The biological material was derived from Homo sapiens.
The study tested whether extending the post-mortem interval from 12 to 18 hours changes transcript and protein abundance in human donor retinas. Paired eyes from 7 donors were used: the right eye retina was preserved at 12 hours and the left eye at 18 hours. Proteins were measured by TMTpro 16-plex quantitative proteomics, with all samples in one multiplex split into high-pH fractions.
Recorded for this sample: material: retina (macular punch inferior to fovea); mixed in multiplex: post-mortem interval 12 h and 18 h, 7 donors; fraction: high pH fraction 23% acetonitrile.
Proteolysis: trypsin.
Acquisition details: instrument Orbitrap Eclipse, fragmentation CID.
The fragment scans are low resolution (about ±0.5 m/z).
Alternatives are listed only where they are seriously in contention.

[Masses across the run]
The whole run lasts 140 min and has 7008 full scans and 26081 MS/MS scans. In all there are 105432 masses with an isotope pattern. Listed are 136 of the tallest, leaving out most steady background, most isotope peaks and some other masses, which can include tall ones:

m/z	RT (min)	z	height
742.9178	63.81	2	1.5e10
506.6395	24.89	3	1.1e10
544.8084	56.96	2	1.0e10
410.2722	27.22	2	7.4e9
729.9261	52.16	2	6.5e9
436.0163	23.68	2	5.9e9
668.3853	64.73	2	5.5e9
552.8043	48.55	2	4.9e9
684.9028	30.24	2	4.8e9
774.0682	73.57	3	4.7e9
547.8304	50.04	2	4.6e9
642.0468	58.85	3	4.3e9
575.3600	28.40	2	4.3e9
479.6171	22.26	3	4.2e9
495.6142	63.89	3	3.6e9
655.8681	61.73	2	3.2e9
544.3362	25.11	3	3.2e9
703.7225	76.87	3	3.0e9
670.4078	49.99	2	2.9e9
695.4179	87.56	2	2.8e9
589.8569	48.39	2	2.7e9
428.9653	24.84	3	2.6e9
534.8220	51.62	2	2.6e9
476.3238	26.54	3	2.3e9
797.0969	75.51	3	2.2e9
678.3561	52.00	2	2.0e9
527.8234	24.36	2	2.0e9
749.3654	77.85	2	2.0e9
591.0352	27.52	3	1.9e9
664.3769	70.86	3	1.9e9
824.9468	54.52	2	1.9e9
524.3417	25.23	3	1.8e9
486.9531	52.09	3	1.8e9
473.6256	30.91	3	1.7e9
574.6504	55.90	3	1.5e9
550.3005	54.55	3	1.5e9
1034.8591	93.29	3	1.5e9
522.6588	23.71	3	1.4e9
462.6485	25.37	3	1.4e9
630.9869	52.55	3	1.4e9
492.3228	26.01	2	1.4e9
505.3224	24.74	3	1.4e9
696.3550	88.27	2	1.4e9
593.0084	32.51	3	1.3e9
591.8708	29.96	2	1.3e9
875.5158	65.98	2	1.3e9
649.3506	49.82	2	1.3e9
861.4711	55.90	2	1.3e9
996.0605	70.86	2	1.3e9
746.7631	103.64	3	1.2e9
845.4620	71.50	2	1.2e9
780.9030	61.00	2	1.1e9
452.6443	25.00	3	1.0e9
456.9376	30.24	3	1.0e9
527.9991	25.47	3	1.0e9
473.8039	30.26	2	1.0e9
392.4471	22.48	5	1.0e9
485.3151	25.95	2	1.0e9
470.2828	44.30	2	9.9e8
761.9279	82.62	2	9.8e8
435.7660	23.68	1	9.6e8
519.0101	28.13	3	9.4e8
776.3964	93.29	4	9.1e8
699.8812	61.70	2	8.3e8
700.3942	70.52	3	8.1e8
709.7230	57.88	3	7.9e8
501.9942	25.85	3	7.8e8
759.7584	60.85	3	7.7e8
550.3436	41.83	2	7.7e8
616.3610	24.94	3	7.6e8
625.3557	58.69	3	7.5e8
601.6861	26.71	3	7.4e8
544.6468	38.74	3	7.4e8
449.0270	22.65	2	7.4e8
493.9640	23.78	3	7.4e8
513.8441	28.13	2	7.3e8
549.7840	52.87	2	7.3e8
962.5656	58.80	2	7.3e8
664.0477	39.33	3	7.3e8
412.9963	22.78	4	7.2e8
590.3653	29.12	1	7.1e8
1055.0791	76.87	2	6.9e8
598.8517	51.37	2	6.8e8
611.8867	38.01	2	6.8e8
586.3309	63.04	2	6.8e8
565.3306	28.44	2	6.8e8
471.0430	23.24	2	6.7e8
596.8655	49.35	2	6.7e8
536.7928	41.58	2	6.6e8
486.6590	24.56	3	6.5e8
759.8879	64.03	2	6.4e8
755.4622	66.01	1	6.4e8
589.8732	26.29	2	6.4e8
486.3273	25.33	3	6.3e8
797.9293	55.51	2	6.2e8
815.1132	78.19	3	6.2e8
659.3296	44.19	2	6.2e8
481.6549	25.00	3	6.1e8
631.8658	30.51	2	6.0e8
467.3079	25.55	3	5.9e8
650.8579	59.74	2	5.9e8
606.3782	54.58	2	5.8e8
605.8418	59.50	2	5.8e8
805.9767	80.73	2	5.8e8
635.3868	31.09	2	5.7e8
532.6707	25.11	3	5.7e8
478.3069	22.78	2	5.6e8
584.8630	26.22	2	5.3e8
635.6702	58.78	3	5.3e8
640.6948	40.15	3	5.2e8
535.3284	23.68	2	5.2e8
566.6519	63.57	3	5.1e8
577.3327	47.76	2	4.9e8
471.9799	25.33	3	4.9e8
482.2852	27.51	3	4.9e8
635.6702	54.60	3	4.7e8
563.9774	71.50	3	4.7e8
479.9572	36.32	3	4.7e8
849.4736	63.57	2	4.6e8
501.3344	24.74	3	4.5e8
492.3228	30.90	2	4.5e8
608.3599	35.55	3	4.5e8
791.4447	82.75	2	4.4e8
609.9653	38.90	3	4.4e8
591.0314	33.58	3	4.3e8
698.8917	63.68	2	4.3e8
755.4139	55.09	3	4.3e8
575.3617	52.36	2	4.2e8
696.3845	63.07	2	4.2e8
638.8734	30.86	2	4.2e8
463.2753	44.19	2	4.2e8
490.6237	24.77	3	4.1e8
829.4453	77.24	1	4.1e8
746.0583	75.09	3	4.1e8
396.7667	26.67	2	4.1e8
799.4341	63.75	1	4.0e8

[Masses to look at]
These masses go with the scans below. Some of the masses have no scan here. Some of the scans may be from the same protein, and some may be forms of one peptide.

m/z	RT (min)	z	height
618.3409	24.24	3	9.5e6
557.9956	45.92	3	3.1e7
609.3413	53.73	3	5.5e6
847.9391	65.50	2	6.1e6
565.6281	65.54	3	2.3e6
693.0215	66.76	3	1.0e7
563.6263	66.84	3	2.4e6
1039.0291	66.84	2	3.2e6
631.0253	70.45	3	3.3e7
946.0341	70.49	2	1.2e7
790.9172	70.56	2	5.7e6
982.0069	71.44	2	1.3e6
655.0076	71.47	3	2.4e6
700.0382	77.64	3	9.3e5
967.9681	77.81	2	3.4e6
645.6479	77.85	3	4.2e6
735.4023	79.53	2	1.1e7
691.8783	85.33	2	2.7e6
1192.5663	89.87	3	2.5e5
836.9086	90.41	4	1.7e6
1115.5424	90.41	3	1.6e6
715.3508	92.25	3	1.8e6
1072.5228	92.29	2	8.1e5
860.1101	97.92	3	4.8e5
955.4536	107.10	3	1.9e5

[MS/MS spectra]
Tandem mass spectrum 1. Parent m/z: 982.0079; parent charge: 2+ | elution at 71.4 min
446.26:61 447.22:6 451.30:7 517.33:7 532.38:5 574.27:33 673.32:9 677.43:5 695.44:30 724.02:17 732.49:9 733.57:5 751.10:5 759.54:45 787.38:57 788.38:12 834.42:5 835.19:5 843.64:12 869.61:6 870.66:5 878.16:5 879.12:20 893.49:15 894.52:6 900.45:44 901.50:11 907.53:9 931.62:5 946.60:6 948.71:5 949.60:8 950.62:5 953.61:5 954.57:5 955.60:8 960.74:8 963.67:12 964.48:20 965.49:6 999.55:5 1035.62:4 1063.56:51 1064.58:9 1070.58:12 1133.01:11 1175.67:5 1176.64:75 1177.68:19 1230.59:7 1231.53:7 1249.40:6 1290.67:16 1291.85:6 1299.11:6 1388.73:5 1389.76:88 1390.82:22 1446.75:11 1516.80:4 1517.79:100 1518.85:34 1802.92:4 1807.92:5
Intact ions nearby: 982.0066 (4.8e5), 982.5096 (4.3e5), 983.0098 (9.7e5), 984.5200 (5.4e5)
Assigned peaks: 446.26 (y5) | 447.22 (y5 13C) | 517.33 (y6) | 574.27 (y7) | 673.32 (y8) | 787.38 (y9) | 788.38 (y9 13C) | 893.49 (b5) | 894.52 (b5 13C) | 900.45 (y10) | 901.50 (y10 13C) | 946.60 (b6-H2O) | 964.48 (b6) | 965.49 (b6 13C) | 999.55 (y11) | 1035.62 (a7) | 1063.56 (b7) | 1064.58 (b7 13C) | 1070.58 (y12) | 1176.64 (b8) | 1177.68 (b8 13C) | 1290.67 (b9) | 1291.85 (b9 13C) | 1389.76 (b10) | 1390.82 (b10 13C) | 1446.75 (b11) | 1517.79 (b12) | 1518.85 (b12 13C)
Proposed peptide: (tmtpro)-TNC(cam)NVAVINVGAPAAGM (prob. 99%)
Source protein: ATP-dependent 6-phosphofructokinase, platelet type (PFKP, Q01813)

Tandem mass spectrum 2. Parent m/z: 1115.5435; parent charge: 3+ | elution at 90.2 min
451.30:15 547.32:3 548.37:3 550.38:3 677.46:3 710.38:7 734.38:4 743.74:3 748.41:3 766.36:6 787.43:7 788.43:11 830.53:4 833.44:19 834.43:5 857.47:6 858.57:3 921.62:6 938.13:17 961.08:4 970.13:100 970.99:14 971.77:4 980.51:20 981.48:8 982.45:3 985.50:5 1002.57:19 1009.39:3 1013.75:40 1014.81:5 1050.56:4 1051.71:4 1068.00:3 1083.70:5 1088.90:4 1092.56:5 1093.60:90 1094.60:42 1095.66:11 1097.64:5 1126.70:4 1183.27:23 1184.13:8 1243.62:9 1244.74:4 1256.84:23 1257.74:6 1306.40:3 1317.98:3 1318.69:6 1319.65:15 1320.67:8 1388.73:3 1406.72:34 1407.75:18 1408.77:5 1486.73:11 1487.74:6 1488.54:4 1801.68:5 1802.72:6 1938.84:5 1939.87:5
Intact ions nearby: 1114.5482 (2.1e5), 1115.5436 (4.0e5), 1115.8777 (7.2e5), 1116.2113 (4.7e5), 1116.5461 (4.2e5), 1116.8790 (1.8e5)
Assigned peaks: 451.30 (y1) | 548.37 (b3) | 550.38 (y2) | 710.38 (y3) | 734.38 (b4) | 833.44 (b5) | 834.43 (b5 13C) | 857.47 (y4) | 858.57 (y4 13C) | 961.08 (y13-H2O^2) | 970.13 (y13^2) | 980.51 (b6) | 981.48 (b6 13C) | 985.50 (y5) | 1013.75 (y14^2) | 1093.60 (b7) | 1094.60 (b7 13C) | 1126.70 (y16^2) | 1183.27 (y17^2) | 1243.62 (y7) | 1256.84 (y18^2) | 1306.40 (y19^2) | 1319.65 (b9) | 1320.67 (b9 13C) | 1388.73 (b10-H2O) | 1406.72 (b10) | 1407.75 (b10 13C) | 1486.73 (y9) | 1487.74 (y9 13C) | 1938.84 (y13) | 1939.87 (y13 13C)
Proposed peptide: (tmtpro)-GADWVFLPESPPEEGWEEQM(ox)C(cam)VK(tmtpro) (prob. 99%)
Source protein: ATP-dependent 6-phosphofructokinase, platelet type (PFKP, Q01813)

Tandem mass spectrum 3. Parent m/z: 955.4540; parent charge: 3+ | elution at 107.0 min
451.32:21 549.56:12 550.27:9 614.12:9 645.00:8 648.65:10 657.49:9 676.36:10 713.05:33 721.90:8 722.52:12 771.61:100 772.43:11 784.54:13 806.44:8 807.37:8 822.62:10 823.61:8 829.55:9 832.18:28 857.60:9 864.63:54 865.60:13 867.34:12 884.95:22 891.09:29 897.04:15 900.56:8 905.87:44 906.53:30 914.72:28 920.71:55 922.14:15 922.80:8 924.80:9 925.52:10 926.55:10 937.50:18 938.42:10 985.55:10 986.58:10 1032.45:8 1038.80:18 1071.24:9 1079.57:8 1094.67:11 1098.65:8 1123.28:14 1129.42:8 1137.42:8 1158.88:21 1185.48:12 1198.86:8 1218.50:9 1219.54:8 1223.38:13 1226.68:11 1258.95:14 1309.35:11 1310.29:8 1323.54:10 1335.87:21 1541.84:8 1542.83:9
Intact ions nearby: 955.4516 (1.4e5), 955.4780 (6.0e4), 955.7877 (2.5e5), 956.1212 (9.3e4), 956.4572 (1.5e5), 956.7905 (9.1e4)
Assigned peaks: 771.61 (b11^2) | 806.44 (y9) | 822.62 (b5) | 864.63 (b12^2) | 922.14 (b13^2) | 985.55 (b6) | 1094.67 (b16^2) | 1098.65 (b7) | 1123.28 (b17^2) | 1137.42 (y12) | 1158.88 (b18^2) | 1198.86 (a8) | 1223.38 (b19^2) | 1226.68 (b8) | 1258.95 (b20^2) | 1309.35 (b21^2) | 1323.54 (y13) | 1335.87 (b22-H2O^2) | 1541.84 (b11) | 1542.83 (b11 13C)
Proposed peptide: (tmtpro)-ALFADYLQSEVWDSEEGAEATAAS (prob. 90%)
Source protein: TBC1 domain family member 25 (TBC1D25, Q3MII6)

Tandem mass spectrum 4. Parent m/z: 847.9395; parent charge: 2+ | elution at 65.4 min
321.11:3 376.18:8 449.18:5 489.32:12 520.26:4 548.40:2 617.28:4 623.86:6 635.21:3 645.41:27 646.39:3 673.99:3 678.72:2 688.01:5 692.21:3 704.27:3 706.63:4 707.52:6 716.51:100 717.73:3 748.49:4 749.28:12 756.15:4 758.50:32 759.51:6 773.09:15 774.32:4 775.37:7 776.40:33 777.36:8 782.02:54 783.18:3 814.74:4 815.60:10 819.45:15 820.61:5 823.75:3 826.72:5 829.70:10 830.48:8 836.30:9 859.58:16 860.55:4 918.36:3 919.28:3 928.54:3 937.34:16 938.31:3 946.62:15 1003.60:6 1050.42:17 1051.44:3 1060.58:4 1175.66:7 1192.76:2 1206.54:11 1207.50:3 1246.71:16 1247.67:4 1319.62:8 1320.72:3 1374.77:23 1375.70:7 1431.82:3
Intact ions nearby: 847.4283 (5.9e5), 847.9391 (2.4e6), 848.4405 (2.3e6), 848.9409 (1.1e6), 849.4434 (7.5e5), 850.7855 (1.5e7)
Assigned peaks: 321.11 (y3) | 376.18 (b1) | 449.18 (y4) | 489.32 (b2) | 520.26 (y5) | 635.21 (y6) | 645.41 (b4) | 646.39 (b4 13C) | 692.21 (y7) | 749.28 (y8) | 758.50 (b5) | 759.51 (b5 13C) | 836.30 (y9) | 859.58 (b6) | 860.55 (b6 13C) | 928.54 (b7-H2O) | 937.34 (y10) | 938.31 (y10 13C) | 946.62 (b7) | 1003.60 (b8) | 1050.42 (y11) | 1051.44 (y11 13C) | 1060.58 (b9) | 1175.66 (b10) | 1206.54 (y13) | 1207.50 (y13 13C) | 1246.71 (b11) | 1247.67 (b11 13C) | 1319.62 (y14) | 1320.72 (y14 13C) | 1374.77 (b12) | 1375.70 (b12 13C) | 1431.82 (b13)
Proposed peptide: (tmtpro)-AIGVLTSGGDAQGMN (prob. 99%)
Source protein: ATP-dependent 6-phosphofructokinase, platelet type (PFKP, Q01813) (or a close relative)

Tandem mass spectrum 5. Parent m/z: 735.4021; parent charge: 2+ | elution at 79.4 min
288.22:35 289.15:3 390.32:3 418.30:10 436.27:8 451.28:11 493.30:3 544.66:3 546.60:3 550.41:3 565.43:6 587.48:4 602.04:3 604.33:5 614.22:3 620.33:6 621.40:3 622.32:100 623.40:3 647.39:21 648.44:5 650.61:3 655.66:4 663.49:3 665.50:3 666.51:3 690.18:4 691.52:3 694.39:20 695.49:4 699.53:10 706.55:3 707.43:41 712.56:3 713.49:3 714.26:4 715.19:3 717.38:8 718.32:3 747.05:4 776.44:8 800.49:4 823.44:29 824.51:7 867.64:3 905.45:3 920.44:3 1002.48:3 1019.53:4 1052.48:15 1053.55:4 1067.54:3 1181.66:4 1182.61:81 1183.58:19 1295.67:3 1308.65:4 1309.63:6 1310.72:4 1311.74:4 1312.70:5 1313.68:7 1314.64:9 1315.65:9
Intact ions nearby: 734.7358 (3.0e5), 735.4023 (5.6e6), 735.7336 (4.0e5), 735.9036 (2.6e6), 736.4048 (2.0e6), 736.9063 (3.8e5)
Assigned peaks: 288.22 (y2) | 390.32 (a1) | 418.30 (b1) | 550.41 (y4) | 565.43 (b2) | 647.39 (y5) | 648.44 (y5 13C) | 666.51 (a3) | 694.39 (b3) | 695.49 (b3 13C) | 776.44 (y6) | 823.44 (b4) | 824.51 (b4 13C) | 905.45 (y7) | 920.44 (b5) | 1052.48 (y8) | 1053.55 (y8 13C) | 1067.54 (b6) | 1182.61 (b7) | 1183.58 (b7 13C) | 1295.67 (b8)
Proposed peptide: (tmtpro)-IFEEPFDIR (prob. 99%)
Source protein: ATP-dependent 6-phosphofructokinase, platelet type (PFKP, Q01813)

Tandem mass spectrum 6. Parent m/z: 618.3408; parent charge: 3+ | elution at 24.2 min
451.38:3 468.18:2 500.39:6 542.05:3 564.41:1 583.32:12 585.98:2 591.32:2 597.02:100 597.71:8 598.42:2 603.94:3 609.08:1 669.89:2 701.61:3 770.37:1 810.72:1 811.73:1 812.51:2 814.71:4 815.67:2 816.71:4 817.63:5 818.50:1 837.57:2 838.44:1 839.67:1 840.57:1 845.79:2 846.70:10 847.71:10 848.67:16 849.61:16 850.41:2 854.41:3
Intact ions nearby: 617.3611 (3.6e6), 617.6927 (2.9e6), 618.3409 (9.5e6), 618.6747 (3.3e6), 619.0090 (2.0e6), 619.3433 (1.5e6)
Assigned peaks: 451.38 (y1) | 500.39 (b3^2) | 854.41 (y4)
Proposed peptide: (tmtpro)-M(ox)K(tmtpro)DQC(cam)DK(tmtpro) (prob. 90%)
Source protein: Clusterin (CLU, P10909)

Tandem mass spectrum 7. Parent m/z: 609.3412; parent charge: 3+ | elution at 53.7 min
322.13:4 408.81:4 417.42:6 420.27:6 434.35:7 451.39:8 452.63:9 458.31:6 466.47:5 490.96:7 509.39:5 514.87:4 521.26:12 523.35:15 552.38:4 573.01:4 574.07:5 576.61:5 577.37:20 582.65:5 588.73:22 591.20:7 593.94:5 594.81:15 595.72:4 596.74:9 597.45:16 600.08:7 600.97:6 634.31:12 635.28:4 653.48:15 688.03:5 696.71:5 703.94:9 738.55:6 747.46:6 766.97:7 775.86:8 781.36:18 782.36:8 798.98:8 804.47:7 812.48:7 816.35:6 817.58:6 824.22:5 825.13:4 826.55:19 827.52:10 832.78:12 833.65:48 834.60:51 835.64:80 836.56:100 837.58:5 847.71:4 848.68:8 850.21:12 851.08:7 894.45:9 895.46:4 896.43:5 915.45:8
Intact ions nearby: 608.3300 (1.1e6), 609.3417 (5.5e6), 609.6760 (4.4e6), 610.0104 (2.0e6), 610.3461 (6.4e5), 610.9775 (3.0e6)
Assigned peaks: 420.27 (y4) | 434.35 (b1) | 521.26 (y5) | 523.35 (b6^2) | 596.74 (b7^2) | 634.31 (y6) | 635.28 (y6 13C) | 653.48 (b8^2) | 703.94 (b9^2) | 747.46 (b10^2) | 775.86 (b11^2) | 781.36 (y7) | 782.36 (y7 13C) | 816.35 (b4-NH3) | 826.55 (b12^2) | 894.45 (y8) | 895.46 (y8 13C) | 915.45 (b5-NH3)
Proposed peptide: (tmtpro)-ERENVLFLTSGTR (prob. 99%)
Source protein: Ensconsin (MAP7, Q14244)

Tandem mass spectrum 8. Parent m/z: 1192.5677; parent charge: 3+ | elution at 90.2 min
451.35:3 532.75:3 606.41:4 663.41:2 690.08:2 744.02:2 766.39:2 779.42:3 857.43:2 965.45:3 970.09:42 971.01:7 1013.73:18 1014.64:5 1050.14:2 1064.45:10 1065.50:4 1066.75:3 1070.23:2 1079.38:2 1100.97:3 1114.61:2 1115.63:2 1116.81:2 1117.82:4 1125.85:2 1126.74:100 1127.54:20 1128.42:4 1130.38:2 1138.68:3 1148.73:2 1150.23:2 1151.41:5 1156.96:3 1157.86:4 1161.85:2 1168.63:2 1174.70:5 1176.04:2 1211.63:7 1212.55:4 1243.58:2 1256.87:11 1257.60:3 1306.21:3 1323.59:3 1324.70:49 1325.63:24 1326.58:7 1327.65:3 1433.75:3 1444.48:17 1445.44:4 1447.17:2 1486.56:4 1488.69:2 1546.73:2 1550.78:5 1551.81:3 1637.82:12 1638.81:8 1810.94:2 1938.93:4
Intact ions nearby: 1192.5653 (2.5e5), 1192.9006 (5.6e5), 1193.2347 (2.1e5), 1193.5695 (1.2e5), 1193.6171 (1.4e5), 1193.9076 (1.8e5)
Against scan 2, this peptide measures about 231.07 Da heavier. Shared peaks include scan 2's y4, y7, y13, y13^2, y14^2, y16^2, y18^2 and y19^2. Shifted by that mass: that scan's b3 to 779.42 (b5 here), b4 to 965.45 (b6 here), b5 to 1064.45 (b7 here), b6 to 1211.63 (b8 here), b7 to 1324.70 (b9 here).
Assigned peaks: 451.35 (y1) | 779.42 (b5) | 857.43 (y4) | 965.45 (b6) | 970.09 (y13^2) | 1013.73 (y14^2) | 1064.45 (b7) | 1065.50 (b7 13C) | 1114.61 (y6) | 1126.74 (y16^2) | 1211.63 (b8) | 1212.55 (b8 13C) | 1243.58 (y7) | 1256.87 (y18^2) | 1306.21 (y19^2) | 1324.70 (b9) | 1325.63 (b9 13C) | 1433.75 (b22^2) | 1550.78 (b11) | 1551.81 (b11 13C) | 1637.82 (b12) | 1638.81 (b12 13C) | 1938.93 (y13)
Proposed peptide: (tmtpro)-AC(cam)GADWVFLPESPPEEGWEEQM(ox)C(cam)VK(tmtpro) (prob. 99%)
Source protein: ATP-dependent 6-phosphofructokinase, platelet type (PFKP, Q01813)

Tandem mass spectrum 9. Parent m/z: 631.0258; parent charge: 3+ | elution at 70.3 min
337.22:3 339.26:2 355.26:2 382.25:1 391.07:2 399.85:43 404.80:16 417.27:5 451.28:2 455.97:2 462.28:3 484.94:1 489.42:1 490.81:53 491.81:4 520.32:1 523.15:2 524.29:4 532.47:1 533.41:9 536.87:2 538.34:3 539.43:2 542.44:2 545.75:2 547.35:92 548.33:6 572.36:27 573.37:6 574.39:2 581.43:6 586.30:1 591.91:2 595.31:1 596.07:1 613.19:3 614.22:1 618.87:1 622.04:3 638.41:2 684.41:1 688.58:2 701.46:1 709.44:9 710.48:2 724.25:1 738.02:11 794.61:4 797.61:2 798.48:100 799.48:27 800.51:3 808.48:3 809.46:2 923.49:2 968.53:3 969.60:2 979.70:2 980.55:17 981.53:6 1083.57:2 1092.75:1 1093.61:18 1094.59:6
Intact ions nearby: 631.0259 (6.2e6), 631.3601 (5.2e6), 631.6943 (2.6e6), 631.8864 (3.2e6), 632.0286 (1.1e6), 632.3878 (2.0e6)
Assigned peaks: 399.85 (y7^2) | 404.80 (b5^2) | 417.27 (y3) | 490.81 (b7^2) | 533.41 (y10-H2O^2) | 538.34 (b8-H2O^2) | 547.35 (b8^2) | 591.91 (y11^2) | 709.44 (b4) | 710.48 (b4 13C) | 738.02 (b12^2) | 794.61 (b13^2) | 798.48 (y7) | 799.48 (y7 13C) | 808.48 (b5) | 809.46 (b5 13C) | 923.49 (b6) | 968.53 (y9) | 969.60 (y9 13C) | 980.55 (b7) | 981.53 (b7 13C) | 1083.57 (y10) | 1093.61 (b8) | 1094.59 (b8 13C)
Proposed peptide: (tmtpro)-AYVAVDGIPQGVLER (prob. 99%)
Source protein: Beta-galactosidase (GLB1, P16278)

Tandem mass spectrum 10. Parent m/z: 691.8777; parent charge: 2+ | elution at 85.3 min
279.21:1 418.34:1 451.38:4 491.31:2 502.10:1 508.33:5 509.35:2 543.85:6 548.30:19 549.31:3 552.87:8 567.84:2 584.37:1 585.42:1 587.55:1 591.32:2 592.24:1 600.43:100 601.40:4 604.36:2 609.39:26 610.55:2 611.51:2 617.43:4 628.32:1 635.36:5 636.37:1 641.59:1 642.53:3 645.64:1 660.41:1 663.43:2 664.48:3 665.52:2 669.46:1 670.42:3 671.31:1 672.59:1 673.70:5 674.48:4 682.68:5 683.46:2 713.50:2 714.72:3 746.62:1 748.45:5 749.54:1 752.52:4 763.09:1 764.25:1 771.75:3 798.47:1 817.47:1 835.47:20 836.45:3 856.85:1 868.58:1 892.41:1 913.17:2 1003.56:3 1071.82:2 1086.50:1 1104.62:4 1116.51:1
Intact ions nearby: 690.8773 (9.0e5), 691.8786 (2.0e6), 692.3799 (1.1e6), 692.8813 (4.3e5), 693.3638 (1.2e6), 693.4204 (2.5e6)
Assigned peaks: 451.38 (y4) | 548.30 (b3 or y5) | 835.47 (y8 or b6) | 1003.56 (b8) | 1104.62 (b9)
Proposed peptide: (tmtpro)-DGASLSPATLF (prob. 99%)
Source protein: 1-phosphatidylinositol 4,5-bisphosphate phosphodiesterase delta-3 (PLCD3, Q8N3E9)

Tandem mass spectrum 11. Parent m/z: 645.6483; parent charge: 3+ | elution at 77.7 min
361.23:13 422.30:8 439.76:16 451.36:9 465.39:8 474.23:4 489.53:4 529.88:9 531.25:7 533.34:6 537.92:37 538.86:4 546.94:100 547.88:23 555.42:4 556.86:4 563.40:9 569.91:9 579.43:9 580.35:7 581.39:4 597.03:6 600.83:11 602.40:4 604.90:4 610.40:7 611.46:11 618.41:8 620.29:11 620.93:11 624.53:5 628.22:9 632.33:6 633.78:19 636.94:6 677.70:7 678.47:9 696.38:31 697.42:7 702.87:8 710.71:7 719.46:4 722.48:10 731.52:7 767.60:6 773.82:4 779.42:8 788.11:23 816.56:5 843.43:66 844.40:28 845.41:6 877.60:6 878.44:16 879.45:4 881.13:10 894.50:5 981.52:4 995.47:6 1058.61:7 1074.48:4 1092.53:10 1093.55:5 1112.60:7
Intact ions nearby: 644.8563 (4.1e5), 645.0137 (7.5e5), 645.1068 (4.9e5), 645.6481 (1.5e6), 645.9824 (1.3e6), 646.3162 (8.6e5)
Assigned peaks: 361.23 (y2) | 474.23 (y3) | 531.25 (y4) | 537.92 (y9-H2O^2) | 546.94 (y9^2) | 569.91 (b7-H2O^2) | 611.46 (y10-H2O^2) | 620.29 (y10^2) | 632.33 (y5) | 678.47 (b3-H2O) | 696.38 (b3) | 697.42 (b3 13C) | 702.87 (b9^2) | 722.48 (b10-H2O^2) | 731.52 (b10^2) | 779.42 (y6) | 788.11 (b11^2) | 843.43 (b4) | 844.40 (b4 13C) | 881.13 (b12^2) | 995.47 (y8) | 1092.53 (y9) | 1093.55 (y9 13C)
Proposed peptide: (tmtpro)-DFEFPSEM(ox)TGIWR (prob. 99%)
Source protein: Chloride intracellular channel protein 6 (CLIC6, Q96NY7)

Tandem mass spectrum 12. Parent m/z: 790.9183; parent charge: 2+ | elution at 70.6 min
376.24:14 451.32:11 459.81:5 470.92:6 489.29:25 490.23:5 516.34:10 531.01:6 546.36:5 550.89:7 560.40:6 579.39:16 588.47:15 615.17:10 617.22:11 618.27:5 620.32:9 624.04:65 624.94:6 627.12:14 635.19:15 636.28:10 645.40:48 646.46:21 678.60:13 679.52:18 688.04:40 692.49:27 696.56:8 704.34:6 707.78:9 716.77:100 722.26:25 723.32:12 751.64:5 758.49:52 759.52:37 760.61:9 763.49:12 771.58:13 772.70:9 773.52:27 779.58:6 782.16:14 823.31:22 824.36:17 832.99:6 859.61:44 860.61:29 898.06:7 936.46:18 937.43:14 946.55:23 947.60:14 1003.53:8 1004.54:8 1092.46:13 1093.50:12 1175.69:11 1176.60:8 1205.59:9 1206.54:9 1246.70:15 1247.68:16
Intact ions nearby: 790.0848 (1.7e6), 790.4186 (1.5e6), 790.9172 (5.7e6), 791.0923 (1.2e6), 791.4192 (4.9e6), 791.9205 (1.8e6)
Relative to scan 4, this peptide measures about 114.04 Da lighter. The peaks in common include scan 4's b2, b4, b5, b6, b7, b8, b10 and b11. Moved by the same mass: scan 4's y8 to 635.19 (y7 here), y9 to 722.26 (y8 here), y10 to 823.31 (y9 here), y11 to 936.46 (y10 here), y13 to 1092.46 (y12 here).
Assigned peaks: 376.24 (b1) | 489.29 (b2) | 490.23 (b2 13C) | 546.36 (b3) | 617.22 (y7-H2O) | 635.19 (y7) | 645.40 (b4) | 646.46 (b4 13C) | 704.34 (y8-H2O) | 722.26 (y8) | 723.32 (y8 13C) | 758.49 (b5) | 782.16 (precursor-H2O^2) | 823.31 (y9) | 859.61 (b6) | 860.61 (b6 13C) | 936.46 (y10) | 946.55 (b7) | 947.60 (b7 13C) | 1003.53 (b8) | 1092.46 (y12) | 1175.69 (b10) | 1176.60 (b10 13C) | 1205.59 (y13) | 1206.54 (y13 13C) | 1246.70 (b11)
Proposed peptide: (tmtpro)-AIGVLTSGGDAQGM (prob. 99%)
Source protein: ATP-dependent 6-phosphofructokinase, platelet type (PFKP, Q01813) (or a close relative)

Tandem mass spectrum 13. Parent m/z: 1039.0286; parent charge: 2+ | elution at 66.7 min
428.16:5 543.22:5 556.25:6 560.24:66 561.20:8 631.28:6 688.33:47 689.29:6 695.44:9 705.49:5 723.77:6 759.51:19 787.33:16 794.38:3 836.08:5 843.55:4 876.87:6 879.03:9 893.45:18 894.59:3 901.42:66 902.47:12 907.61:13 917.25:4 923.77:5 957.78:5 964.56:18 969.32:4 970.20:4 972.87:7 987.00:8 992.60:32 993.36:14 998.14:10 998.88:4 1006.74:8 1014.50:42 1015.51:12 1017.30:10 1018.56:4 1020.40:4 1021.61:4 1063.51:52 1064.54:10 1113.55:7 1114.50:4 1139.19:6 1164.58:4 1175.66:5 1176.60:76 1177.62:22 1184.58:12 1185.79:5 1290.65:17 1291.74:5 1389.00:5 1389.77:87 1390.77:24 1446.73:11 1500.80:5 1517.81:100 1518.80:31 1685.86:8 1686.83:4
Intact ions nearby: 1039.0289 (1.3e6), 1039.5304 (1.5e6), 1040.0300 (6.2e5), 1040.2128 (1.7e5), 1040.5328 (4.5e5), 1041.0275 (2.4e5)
Against scan 1, this peptide measures about 114.04 Da heavier. Recurring here: scan 1's b5, b6, b7, b8, b9, b10, b11 and b12. Moved by the same mass: scan 1's y5 to 560.24 (y6 here), y6 to 631.28 (y7 here), y7 to 688.33 (y8 here), y8 to 787.33 (y9 here), y9 to 901.42 (y10 here).
Assigned peaks: 543.22 (y6-NH3) | 560.24 (y6) | 561.20 (y6 13C) | 631.28 (y7) | 688.33 (y8) | 689.29 (y8 13C) | 787.33 (y9) | 794.38 (b4) | 893.45 (b5) | 894.59 (b5 13C) | 901.42 (y10) | 902.47 (y10 13C) | 964.56 (b6) | 1014.50 (y11) | 1015.51 (y11 13C) | 1063.51 (b7) | 1064.54 (b7 13C) | 1113.55 (y12) | 1114.50 (y12 13C) | 1176.60 (b8) | 1177.62 (b8 13C) | 1184.58 (y13) | 1290.65 (b9) | 1291.74 (b9 13C) | 1389.77 (b10) | 1390.77 (b10 13C) | 1446.73 (b11) | 1500.80 (b12-NH3) | 1517.81 (b12) | 1518.80 (b12 13C) | 1685.86 (b14) | 1686.83 (b14 13C)
Proposed peptide: (tmtpro)-TNC(cam)NVAVINVGAPAAGMN (prob. 99%)
Source protein: ATP-dependent 6-phosphofructokinase, platelet type (PFKP, Q01813)

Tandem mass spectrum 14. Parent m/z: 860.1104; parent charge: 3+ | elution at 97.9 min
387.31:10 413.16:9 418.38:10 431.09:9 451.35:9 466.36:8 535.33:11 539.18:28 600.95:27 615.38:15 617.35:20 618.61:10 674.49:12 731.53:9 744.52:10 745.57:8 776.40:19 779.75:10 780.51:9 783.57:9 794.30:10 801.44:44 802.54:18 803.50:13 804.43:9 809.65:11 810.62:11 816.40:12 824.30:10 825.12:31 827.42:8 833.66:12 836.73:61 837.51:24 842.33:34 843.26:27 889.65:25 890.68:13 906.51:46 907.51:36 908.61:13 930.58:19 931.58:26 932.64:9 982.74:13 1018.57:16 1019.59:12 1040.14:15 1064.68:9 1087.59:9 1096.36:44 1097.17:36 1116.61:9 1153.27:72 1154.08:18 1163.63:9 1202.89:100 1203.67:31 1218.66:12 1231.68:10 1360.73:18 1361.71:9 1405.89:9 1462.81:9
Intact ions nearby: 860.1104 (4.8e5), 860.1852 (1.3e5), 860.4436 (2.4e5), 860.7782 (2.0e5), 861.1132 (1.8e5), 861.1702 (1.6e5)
Assigned peaks: 387.31 (y3) | 418.38 (b1) | 615.38 (y5) | 617.35 (b3) | 674.49 (b9^2) | 744.52 (y6) | 801.44 (y7) | 802.54 (y7 13C) | 825.12 (b11^2) | 889.65 (b12^2) | 930.58 (y8) | 931.58 (b5) | 932.64 (b5 13C) | 982.74 (b14^2) | 1018.57 (b6) | 1019.59 (b6 13C) | 1040.14 (b15^2) | 1087.59 (b7-H2O or b16-H2O^2) | 1096.36 (b16^2) | 1116.61 (y9) | 1153.27 (b17^2) | 1202.89 (b18^2) | 1218.66 (b8) | 1231.68 (y10) | 1360.73 (y11) | 1361.71 (y11 13C) | 1462.81 (b10)
Proposed peptide: (tmtpro)-IAQWQSSIEDWEGEDLLVR (prob. 99%)
Source protein: Rho guanine nucleotide exchange factor 4 (ARHGEF4, Q9NR80)

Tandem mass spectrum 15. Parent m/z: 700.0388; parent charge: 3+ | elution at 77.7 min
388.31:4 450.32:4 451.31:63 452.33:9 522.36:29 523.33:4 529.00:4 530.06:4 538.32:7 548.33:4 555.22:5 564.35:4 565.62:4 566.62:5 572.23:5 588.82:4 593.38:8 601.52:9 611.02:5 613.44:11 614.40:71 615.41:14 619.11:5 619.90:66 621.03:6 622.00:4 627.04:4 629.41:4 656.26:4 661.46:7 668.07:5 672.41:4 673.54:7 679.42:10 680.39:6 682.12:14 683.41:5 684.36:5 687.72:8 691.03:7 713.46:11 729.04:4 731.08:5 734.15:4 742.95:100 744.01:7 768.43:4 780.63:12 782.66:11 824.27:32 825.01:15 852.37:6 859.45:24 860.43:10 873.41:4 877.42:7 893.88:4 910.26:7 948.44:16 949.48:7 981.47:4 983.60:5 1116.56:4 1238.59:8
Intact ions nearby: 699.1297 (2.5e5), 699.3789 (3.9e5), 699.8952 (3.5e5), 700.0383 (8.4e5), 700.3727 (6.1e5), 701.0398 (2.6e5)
Assigned peaks: 451.31 (y1) | 614.40 (y2) | 615.41 (y2 13C) | 619.90 (b8^2) | 713.46 (y3) | 742.95 (b10^2) | 824.27 (y11^2 or b11^2) | 852.37 (b5) | 981.47 (b6) | 1238.59 (b8)
Proposed peptide: (tmtpro)-FGDLDEQEFVYK(tmtpro) (prob. 99%)
Source protein: Dedicator of cytokinesis protein 7 (DOCK7, Q96N67) (or a close relative)

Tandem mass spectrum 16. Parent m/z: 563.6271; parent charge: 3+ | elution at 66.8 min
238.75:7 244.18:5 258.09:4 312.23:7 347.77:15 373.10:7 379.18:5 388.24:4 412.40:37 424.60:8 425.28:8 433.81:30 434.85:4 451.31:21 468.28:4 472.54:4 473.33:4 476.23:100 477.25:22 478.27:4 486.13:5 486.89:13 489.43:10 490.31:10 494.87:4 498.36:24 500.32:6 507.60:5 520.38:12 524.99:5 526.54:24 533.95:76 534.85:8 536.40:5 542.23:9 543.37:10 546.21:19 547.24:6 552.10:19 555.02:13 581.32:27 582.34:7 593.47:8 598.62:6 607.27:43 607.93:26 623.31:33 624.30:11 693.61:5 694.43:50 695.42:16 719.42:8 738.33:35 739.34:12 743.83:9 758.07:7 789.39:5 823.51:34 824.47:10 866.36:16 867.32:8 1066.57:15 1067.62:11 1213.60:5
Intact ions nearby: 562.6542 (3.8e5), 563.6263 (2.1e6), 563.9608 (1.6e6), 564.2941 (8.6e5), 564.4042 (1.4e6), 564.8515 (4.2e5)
Assigned peaks: 238.75 (y4^2) | 312.23 (y5^2) | 347.77 (b3^2) | 379.18 (y3) | 412.40 (b4^2) | 433.81 (y7^2) | 468.28 (b1) | 476.23 (y4) | 477.25 (y4 13C) | 489.43 (y8-H2O^2) | 498.36 (y8^2) | 533.95 (b6^2) | 546.21 (y9-NH3^2 or y9-H2O^2) | 555.02 (y9^2) | 581.32 (b2) | 582.34 (b2 13C) | 607.27 (b7^2) | 623.31 (y5) | 624.30 (y5 13C) | 694.43 (b3) | 695.42 (b3 13C) | 738.33 (y6) | 739.34 (y6 13C) | 758.07 (b10^2) | 823.51 (b4) | 824.47 (b4 13C) | 866.36 (y7) | 867.32 (y7 13C) | 1066.57 (b6) | 1067.62 (b6 13C) | 1213.60 (b7)
Proposed peptide: (tmtpro)-YLLEQDFPGM(ox)R (prob. 99%)
Source protein: EH domain-containing protein 3 (EHD3, Q9NZN3) (or a close relative)

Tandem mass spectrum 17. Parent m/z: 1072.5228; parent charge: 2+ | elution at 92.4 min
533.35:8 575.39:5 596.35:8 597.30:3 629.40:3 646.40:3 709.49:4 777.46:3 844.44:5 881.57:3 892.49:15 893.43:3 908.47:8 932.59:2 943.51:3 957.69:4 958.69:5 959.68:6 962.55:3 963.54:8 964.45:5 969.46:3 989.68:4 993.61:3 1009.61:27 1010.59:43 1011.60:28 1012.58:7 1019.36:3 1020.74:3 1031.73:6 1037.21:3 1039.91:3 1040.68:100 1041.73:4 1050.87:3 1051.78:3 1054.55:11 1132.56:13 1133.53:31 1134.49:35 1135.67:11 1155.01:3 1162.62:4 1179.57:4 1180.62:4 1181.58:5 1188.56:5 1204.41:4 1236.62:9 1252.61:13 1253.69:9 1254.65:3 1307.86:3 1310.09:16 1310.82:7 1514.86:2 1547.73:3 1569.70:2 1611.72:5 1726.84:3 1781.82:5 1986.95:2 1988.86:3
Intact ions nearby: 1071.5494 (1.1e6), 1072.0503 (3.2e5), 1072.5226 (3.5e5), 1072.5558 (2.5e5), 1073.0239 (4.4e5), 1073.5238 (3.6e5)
Assigned peaks: 533.35 (b2) | 575.39 (y5) | 629.40 (b3-NH3) | 646.40 (b3) | 777.46 (b4) | 892.49 (b5) | 893.43 (b5 13C) | 908.47 (y8) | 963.54 (b6) | 964.45 (b6 13C) | 1181.58 (y11) | 1236.62 (b9) | 1252.61 (y12) | 1253.69 (y12 13C) | 1569.70 (b12) | 1611.72 (y15) | 1726.84 (y16) | 1781.82 (b14)
Proposed peptide: (tmtpro)-LDLMDAGTDAM(ox)DVLMGR (prob. 90%)
Source protein: Dynamin-1-like protein (DNM1L, O00429)

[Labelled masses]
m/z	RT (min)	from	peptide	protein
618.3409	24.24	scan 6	(tmtpro)-M(ox)K(tmtpro)DQC(cam)DK(tmtpro)	CLU
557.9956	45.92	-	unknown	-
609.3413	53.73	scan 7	(tmtpro)-ERENVLFLTSGTR	MAP7
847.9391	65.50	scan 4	(tmtpro)-AIGVLTSGGDAQGMN	PFKP (or a close relative)
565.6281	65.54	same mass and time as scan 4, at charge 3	(tmtpro)-AIGVLTSGGDAQGMN	PFKP (or a close relative)
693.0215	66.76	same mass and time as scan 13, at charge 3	(tmtpro)-TNC(cam)NVAVINVGAPAAGMN	PFKP
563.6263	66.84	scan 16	(tmtpro)-YLLEQDFPGM(ox)R	EHD3 (or a close relative)
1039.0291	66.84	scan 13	(tmtpro)-TNC(cam)NVAVINVGAPAAGMN	PFKP
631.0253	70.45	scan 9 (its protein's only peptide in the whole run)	(tmtpro)-AYVAVDGIPQGVLER	GLB1 (rests on one peptide)
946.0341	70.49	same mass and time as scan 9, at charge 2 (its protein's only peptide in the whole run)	(tmtpro)-AYVAVDGIPQGVLER	GLB1 (rests on one peptide)
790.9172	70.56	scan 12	(tmtpro)-AIGVLTSGGDAQGM	PFKP (or a close relative)
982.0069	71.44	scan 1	(tmtpro)-TNC(cam)NVAVINVGAPAAGM	PFKP
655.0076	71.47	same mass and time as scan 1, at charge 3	(tmtpro)-TNC(cam)NVAVINVGAPAAGM	PFKP
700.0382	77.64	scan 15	(tmtpro)-FGDLDEQEFVYK(tmtpro)	DOCK7 (or a close relative)
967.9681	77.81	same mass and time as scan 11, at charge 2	(tmtpro)-DFEFPSEM(ox)TGIWR	CLIC6
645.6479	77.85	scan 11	(tmtpro)-DFEFPSEM(ox)TGIWR	CLIC6
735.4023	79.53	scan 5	(tmtpro)-IFEEPFDIR	PFKP
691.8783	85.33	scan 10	(tmtpro)-DGASLSPATLF	PLCD3
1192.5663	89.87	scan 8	(tmtpro)-AC(cam)GADWVFLPESPPEEGWEEQM(ox)C(cam)VK(tmtpro)	PFKP
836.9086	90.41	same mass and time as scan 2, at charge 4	(tmtpro)-GADWVFLPESPPEEGWEEQM(ox)C(cam)VK(tmtpro)	PFKP
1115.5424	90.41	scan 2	(tmtpro)-GADWVFLPESPPEEGWEEQM(ox)C(cam)VK(tmtpro)	PFKP
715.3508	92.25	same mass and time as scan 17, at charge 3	(tmtpro)-LDLMDAGTDAM(ox)DVLMGR	DNM1L
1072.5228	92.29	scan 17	(tmtpro)-LDLMDAGTDAM(ox)DVLMGR	DNM1L
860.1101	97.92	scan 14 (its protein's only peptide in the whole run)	(tmtpro)-IAQWQSSIEDWEGEDLLVR	ARHGEF4 (rests on one peptide)
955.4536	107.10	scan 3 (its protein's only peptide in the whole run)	(tmtpro)-ALFADYLQSEVWDSEEGAEATAAS	TBC1D25 (rests on one peptide)

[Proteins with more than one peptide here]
- Scans 1, 2, 4, 5, 8, 12 and 13: 7 peptides of ATP-dependent 6-phosphofructokinase, platelet type (PFKP, Q01813). These scans cover residues 26-40, 231-255, 409-426 and 605-613 of its 784 residues. 2 of the peptides could also come from a close relative.